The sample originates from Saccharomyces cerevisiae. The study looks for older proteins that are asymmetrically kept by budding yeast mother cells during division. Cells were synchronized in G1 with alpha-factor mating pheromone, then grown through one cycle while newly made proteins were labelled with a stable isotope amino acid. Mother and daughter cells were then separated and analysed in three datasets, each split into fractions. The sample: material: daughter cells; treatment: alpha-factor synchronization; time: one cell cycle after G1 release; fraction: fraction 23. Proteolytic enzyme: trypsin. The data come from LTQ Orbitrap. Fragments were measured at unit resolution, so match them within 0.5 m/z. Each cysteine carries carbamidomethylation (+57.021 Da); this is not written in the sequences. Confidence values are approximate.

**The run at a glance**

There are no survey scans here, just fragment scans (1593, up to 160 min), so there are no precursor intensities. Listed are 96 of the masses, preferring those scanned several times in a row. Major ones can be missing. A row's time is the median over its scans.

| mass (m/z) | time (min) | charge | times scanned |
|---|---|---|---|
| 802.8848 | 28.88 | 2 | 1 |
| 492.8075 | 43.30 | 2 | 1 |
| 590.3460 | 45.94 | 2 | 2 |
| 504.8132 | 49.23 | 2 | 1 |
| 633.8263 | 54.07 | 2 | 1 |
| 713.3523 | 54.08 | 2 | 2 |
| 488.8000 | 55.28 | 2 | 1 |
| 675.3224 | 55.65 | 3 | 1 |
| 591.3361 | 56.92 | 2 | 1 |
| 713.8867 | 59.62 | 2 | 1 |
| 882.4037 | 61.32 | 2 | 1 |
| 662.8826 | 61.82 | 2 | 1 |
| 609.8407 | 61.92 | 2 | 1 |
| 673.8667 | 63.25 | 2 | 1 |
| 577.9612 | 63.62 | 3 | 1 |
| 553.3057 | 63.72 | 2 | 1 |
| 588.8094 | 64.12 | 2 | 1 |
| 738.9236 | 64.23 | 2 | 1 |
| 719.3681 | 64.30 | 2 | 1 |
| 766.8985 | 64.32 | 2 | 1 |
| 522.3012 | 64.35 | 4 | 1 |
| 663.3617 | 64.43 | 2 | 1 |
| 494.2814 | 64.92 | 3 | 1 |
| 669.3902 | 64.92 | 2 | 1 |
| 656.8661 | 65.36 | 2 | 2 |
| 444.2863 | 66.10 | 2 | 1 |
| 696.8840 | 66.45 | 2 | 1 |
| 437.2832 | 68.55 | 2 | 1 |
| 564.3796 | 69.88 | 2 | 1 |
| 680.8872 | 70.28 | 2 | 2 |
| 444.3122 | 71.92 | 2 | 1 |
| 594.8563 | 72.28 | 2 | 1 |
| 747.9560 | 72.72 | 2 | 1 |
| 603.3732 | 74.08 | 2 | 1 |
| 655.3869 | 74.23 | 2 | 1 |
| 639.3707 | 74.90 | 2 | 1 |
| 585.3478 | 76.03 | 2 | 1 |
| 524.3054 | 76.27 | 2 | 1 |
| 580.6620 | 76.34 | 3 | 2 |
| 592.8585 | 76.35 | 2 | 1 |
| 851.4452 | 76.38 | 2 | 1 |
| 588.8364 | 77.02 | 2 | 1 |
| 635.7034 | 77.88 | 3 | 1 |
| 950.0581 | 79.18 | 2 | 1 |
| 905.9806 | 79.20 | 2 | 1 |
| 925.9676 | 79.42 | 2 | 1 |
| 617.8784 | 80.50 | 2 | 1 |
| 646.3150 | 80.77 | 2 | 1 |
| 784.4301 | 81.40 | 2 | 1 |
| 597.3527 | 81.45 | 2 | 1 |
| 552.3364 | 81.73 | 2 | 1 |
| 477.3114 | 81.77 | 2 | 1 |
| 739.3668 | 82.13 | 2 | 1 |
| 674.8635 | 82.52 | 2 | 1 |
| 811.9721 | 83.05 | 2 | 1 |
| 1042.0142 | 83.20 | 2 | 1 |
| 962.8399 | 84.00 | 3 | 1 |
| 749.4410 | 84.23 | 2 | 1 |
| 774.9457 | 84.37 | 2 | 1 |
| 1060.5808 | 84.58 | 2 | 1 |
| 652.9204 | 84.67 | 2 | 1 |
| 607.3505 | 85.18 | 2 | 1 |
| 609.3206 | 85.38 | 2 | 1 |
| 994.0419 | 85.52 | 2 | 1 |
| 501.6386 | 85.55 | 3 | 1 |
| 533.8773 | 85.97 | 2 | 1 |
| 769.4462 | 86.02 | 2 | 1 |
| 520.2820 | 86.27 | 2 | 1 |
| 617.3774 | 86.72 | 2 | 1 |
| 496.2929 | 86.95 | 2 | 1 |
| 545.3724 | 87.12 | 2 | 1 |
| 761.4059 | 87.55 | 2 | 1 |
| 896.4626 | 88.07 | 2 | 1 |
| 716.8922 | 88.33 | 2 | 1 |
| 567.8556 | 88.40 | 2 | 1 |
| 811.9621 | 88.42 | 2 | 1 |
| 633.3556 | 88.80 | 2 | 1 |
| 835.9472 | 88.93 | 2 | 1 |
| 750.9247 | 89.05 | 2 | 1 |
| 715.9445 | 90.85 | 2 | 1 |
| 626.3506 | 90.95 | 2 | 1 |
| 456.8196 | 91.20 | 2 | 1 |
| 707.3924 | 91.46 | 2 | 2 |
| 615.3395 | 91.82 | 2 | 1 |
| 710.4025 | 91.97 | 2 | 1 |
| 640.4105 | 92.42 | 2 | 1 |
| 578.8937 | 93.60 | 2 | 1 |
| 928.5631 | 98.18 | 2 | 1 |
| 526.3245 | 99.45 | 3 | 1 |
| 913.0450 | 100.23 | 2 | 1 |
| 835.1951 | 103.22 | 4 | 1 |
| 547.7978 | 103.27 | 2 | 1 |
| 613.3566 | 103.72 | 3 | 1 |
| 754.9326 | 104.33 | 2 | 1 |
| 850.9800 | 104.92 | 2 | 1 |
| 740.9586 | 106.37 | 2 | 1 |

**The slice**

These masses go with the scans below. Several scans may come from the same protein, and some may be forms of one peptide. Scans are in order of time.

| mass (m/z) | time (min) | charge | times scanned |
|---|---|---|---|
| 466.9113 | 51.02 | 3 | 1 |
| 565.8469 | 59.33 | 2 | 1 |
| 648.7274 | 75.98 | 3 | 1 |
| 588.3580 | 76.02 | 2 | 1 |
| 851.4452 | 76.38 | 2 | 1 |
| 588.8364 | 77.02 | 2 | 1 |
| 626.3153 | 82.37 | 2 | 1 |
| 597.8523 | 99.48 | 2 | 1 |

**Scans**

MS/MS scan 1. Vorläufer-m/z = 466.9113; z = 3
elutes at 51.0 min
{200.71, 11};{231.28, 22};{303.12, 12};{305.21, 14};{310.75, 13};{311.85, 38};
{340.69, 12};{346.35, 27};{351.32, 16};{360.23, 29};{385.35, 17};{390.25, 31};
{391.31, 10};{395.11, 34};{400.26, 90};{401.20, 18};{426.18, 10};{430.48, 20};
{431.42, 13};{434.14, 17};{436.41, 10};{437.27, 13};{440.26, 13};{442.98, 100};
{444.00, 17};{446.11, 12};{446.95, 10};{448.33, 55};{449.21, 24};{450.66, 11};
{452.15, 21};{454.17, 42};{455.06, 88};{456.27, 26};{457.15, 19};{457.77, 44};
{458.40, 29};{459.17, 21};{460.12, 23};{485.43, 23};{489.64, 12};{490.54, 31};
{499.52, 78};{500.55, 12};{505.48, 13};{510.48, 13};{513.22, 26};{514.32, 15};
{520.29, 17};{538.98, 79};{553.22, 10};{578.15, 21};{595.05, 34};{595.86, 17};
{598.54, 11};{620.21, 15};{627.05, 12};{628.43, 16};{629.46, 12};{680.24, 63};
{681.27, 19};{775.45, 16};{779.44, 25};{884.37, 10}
Best candidate: GKHPSIVCEFPK
ID confidence: 0.99
Not ruled out: none close
Protein: Elongator complex protein 1 (IKI3, Q06706)
Peak identities: b3-H2O 305.21; b6++ 310.75; b7++ 360.23; y6++ 390.25; b8++ 440.26; y11+++ 448.33; y8++ 490.54; y4 520.29; y9++ 538.98; b6 620.21; b11++ 627.05; y5 680.24; y5 13C 681.27; y6 779.44

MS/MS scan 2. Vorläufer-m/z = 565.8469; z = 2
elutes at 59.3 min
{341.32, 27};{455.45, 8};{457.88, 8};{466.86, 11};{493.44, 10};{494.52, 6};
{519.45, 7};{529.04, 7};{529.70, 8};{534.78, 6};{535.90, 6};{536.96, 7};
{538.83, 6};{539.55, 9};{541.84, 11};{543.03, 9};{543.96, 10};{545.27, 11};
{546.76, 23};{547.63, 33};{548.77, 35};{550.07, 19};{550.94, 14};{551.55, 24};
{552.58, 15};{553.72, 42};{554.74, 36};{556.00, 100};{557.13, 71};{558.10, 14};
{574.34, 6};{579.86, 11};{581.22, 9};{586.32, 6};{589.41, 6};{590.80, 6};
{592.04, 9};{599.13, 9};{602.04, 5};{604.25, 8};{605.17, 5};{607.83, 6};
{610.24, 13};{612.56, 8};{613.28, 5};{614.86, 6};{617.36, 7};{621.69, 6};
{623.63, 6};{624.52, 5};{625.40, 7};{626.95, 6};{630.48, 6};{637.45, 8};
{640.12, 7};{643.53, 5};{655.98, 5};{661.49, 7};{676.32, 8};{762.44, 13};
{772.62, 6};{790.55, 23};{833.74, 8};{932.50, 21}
Best candidate: VVVATSLNPPK(+6.02)
ID confidence: 0.45
Not ruled out: none of these (confidence 0.55)
Protein: L-2-aminoadipate reductase (LYS2, P07702), if the peptide is right
Peak identities: a4 341.32; y9++ 466.86; y5 574.34; y6 661.49; y7 762.44; y9 932.50

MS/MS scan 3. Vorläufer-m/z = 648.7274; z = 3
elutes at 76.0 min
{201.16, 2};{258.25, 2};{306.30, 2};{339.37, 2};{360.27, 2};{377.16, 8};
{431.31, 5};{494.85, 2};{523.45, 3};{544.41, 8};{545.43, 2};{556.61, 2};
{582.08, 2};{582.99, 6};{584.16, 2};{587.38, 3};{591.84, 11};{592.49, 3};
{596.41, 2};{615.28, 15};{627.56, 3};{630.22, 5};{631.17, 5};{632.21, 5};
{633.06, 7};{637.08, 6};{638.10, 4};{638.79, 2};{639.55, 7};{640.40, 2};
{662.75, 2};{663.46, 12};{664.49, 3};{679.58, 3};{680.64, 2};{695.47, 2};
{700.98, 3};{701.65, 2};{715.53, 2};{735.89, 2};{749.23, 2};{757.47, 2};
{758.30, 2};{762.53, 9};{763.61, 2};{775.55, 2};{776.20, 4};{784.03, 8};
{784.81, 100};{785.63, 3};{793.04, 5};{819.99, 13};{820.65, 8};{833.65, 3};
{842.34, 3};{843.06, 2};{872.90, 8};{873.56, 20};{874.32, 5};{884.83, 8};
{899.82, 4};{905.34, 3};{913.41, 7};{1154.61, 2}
Best candidate: unidentified

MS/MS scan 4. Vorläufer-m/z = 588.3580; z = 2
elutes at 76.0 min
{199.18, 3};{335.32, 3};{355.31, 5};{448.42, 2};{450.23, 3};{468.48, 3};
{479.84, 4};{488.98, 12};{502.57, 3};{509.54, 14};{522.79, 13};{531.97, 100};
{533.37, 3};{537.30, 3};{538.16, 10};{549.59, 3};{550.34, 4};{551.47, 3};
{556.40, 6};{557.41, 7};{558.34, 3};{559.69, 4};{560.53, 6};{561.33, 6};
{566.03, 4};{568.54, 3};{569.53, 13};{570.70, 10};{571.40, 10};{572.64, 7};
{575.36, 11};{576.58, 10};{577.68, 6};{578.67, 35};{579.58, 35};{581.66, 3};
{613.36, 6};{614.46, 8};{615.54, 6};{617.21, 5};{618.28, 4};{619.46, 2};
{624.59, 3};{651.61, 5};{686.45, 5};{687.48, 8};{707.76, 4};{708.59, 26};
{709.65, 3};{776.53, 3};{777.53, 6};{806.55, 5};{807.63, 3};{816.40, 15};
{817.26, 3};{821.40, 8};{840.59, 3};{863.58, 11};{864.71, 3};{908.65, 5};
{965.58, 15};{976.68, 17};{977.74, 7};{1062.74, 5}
Best candidate: IPGSIGSINALK(+6.02)
ID confidence: 0.99
Not ruled out: none close
Protein: GTPase-activating protein BEM2/IPL2 (BEM2, P39960)
Peak identities: b4 355.31; b5-H2O 450.23; b5 468.48; y11-H2O++ 522.79; y11++ 531.97; precursor-H2O++ 579.58; y7 708.59; y7 13C 709.65; y9 908.65; y10 965.58; y11 1062.74

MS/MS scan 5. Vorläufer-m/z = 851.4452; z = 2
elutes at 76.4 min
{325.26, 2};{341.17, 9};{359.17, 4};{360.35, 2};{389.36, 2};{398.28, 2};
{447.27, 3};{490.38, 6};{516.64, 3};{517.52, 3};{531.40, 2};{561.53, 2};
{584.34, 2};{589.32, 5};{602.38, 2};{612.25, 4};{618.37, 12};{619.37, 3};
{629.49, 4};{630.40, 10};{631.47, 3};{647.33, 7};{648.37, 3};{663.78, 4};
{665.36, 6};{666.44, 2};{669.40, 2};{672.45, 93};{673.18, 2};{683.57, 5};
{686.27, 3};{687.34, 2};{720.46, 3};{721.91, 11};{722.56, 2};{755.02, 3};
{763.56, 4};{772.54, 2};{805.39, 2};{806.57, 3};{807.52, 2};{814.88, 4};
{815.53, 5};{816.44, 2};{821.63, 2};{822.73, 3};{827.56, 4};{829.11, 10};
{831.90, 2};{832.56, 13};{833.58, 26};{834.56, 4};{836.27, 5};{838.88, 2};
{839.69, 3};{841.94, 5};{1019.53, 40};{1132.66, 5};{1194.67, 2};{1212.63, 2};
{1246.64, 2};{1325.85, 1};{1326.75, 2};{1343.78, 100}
Best candidate: ASTVPNLPTTMVTNQK
ID confidence: 0.99
Not ruled out: none close
Protein: ISWI chromatin-remodeling complex ATPase ISW2 (ISW2, Q08773)
Peak identities: b4-H2O 341.17; b4 359.17; y3 389.36; y4 490.38; y5 589.32; b7-H2O 665.36; y12++ 672.45; b7 683.57; y6 720.46; y13++ 721.91; y9 1019.53; y10 1132.66; b12-H2O 1194.67; b12 1212.63; y11 1246.64; y12-NH3 1326.75; y12 1343.78

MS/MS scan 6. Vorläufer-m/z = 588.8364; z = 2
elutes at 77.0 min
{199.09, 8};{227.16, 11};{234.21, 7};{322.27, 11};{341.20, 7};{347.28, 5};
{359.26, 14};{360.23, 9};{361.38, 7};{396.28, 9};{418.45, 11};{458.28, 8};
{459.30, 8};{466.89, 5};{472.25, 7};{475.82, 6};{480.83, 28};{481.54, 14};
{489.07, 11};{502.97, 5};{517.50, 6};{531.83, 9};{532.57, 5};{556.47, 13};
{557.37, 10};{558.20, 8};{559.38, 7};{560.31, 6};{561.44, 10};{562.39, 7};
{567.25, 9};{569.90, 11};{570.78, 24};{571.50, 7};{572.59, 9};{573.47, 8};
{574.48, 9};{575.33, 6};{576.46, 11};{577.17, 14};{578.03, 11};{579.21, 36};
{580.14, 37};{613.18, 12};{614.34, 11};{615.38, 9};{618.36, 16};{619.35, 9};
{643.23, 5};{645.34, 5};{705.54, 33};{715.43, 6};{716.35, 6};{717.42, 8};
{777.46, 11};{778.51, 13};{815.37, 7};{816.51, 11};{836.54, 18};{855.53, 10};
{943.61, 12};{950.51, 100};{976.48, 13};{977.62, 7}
Best candidate: ILNMSTVALSK
ID confidence: 0.99
Not ruled out: none close
Protein: Serine/threonine-protein phosphatase 2B catalytic subunit A1 (CNA1, P23287)
Peak identities: b2 227.16; y2 234.21; b3 341.20; y3 347.28; y4 418.45; y9-H2O++ 466.89; b4 472.25; y9++ 475.82; y5 517.50; y10++ 532.57; b5 559.38; precursor-H2O++ 580.14; y6 618.36; y7 705.54; y8 836.54; b9 943.61; y9 950.51

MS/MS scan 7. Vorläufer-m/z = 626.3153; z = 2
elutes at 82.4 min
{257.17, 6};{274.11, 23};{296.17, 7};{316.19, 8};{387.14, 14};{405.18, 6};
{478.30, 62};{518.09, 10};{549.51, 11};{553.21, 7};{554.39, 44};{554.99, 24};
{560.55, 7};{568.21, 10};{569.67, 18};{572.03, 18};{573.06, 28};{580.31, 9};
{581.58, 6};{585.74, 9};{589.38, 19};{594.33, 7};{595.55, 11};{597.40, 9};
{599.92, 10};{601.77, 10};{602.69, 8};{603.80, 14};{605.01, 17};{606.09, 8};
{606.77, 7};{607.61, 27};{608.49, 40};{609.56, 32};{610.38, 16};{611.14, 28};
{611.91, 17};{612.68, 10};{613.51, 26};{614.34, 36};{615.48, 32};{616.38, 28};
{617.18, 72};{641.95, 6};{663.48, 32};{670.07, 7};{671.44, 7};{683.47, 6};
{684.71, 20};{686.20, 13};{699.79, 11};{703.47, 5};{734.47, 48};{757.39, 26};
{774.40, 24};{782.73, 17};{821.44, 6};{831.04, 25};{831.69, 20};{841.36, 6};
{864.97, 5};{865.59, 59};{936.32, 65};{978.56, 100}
Best candidate: ICLMANAPFSK
ID confidence: 0.99
Not ruled out: none close
Protein: 2-(3-amino-3-carboxypropyl)histidine synthase subunit 2 (DPH2, P32461)
Peak identities: b2-NH3 257.17; b2 274.11; b3 387.14; y4 478.30; y5 549.51; b5 589.38; precursor-H2O++ 617.18; y6 663.48; b6 703.47; y7 734.47; b7-NH3 757.39; b7 774.40; y8 865.59; y9 978.56

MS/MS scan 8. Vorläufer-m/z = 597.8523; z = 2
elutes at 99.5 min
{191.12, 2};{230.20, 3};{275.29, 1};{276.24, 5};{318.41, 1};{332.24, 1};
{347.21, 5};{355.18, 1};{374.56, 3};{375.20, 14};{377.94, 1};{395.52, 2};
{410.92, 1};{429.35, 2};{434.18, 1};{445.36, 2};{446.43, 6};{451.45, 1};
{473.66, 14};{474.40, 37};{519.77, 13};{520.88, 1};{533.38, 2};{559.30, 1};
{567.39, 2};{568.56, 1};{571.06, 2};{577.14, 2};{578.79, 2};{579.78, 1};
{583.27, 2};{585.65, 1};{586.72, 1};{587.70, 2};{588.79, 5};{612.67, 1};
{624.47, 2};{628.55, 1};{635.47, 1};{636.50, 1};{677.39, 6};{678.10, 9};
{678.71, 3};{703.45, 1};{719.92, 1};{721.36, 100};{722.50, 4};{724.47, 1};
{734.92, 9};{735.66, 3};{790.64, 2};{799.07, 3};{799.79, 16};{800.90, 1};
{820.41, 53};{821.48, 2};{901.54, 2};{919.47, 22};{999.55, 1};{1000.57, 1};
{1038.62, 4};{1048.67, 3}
Best candidate: not identified

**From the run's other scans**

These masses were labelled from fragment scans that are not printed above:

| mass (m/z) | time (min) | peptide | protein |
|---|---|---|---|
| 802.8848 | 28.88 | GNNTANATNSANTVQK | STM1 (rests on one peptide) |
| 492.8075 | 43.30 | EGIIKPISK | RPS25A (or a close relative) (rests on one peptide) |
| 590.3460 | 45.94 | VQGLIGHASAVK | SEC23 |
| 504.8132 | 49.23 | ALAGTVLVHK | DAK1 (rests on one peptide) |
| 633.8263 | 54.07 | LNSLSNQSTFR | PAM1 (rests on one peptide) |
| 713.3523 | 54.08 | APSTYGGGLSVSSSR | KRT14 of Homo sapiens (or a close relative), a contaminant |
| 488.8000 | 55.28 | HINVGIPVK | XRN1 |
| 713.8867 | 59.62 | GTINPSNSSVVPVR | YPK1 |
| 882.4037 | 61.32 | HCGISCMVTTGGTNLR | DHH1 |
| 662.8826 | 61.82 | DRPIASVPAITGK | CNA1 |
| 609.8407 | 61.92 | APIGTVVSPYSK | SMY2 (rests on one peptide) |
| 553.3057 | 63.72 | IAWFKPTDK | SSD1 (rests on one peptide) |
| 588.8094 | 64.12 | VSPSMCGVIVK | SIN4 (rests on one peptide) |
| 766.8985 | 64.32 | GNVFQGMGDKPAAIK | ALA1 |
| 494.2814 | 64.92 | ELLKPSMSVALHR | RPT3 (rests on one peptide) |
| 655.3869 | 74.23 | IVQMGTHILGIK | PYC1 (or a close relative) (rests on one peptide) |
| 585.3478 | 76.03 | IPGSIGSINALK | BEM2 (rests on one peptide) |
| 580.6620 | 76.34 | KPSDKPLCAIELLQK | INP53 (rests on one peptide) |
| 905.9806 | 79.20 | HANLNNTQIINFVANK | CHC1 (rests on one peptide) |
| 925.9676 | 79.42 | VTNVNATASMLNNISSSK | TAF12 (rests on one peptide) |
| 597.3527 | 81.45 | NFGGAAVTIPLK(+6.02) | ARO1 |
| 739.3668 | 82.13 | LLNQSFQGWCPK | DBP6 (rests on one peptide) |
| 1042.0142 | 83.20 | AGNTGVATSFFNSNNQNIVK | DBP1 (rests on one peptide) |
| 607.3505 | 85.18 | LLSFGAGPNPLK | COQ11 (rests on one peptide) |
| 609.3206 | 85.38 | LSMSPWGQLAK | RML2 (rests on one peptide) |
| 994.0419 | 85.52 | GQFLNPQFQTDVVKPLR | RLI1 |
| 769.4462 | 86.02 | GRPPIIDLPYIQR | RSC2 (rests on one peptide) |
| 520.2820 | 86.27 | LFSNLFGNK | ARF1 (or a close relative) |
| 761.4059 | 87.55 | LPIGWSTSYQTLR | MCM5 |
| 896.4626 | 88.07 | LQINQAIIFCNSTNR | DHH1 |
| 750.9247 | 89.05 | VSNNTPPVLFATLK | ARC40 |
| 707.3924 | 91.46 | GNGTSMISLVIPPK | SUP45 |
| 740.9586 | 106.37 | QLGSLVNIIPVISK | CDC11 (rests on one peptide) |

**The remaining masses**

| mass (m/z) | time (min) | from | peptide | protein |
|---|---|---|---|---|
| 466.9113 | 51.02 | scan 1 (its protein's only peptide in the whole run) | GKHPSIVCEFPK | IKI3 (rests on one peptide) |
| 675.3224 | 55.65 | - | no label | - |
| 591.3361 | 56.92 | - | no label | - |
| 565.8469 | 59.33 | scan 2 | VVVATSLNPPK(+6.02) (only a guess) | LYS2, if the peptide is right |
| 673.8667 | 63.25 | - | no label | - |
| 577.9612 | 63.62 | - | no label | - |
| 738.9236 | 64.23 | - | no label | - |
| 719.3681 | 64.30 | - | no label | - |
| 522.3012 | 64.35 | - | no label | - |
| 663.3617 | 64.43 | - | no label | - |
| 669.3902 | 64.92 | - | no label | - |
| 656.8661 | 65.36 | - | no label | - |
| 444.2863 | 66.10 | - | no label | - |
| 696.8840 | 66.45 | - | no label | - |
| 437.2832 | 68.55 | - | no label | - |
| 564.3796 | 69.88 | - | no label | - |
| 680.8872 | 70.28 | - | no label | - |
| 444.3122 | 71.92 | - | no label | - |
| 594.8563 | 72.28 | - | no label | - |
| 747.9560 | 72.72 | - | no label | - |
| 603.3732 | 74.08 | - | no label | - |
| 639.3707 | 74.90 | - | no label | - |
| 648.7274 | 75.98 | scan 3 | no label | - |
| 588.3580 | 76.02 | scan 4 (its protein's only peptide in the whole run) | IPGSIGSINALK(+6.02) | BEM2 (rests on one peptide) |
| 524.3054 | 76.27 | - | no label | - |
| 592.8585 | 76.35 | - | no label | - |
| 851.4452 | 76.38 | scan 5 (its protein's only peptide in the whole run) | ASTVPNLPTTMVTNQK | ISW2 (rests on one peptide) |
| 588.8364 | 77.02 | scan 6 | ILNMSTVALSK | CNA1 |
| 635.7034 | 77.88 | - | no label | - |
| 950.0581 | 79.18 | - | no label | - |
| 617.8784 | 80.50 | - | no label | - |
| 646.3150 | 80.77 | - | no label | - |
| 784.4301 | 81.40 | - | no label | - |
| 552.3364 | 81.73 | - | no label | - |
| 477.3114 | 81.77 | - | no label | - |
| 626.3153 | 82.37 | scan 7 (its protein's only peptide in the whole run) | ICLMANAPFSK | DPH2 (rests on one peptide) |
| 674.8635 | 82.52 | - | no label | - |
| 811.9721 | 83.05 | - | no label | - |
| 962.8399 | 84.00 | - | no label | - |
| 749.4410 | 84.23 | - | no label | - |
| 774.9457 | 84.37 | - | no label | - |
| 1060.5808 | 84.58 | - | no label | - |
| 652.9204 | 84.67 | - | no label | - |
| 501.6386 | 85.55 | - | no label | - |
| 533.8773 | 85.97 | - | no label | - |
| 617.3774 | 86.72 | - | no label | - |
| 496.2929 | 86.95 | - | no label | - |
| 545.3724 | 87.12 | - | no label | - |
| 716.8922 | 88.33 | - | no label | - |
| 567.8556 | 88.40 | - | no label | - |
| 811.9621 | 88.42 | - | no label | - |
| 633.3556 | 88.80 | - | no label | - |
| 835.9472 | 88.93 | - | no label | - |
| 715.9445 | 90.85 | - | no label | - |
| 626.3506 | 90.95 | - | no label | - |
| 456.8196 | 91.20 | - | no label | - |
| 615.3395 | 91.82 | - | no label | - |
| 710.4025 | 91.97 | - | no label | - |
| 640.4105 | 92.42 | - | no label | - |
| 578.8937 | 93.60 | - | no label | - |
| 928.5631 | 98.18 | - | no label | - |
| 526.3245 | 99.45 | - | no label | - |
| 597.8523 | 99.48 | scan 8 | no label | - |
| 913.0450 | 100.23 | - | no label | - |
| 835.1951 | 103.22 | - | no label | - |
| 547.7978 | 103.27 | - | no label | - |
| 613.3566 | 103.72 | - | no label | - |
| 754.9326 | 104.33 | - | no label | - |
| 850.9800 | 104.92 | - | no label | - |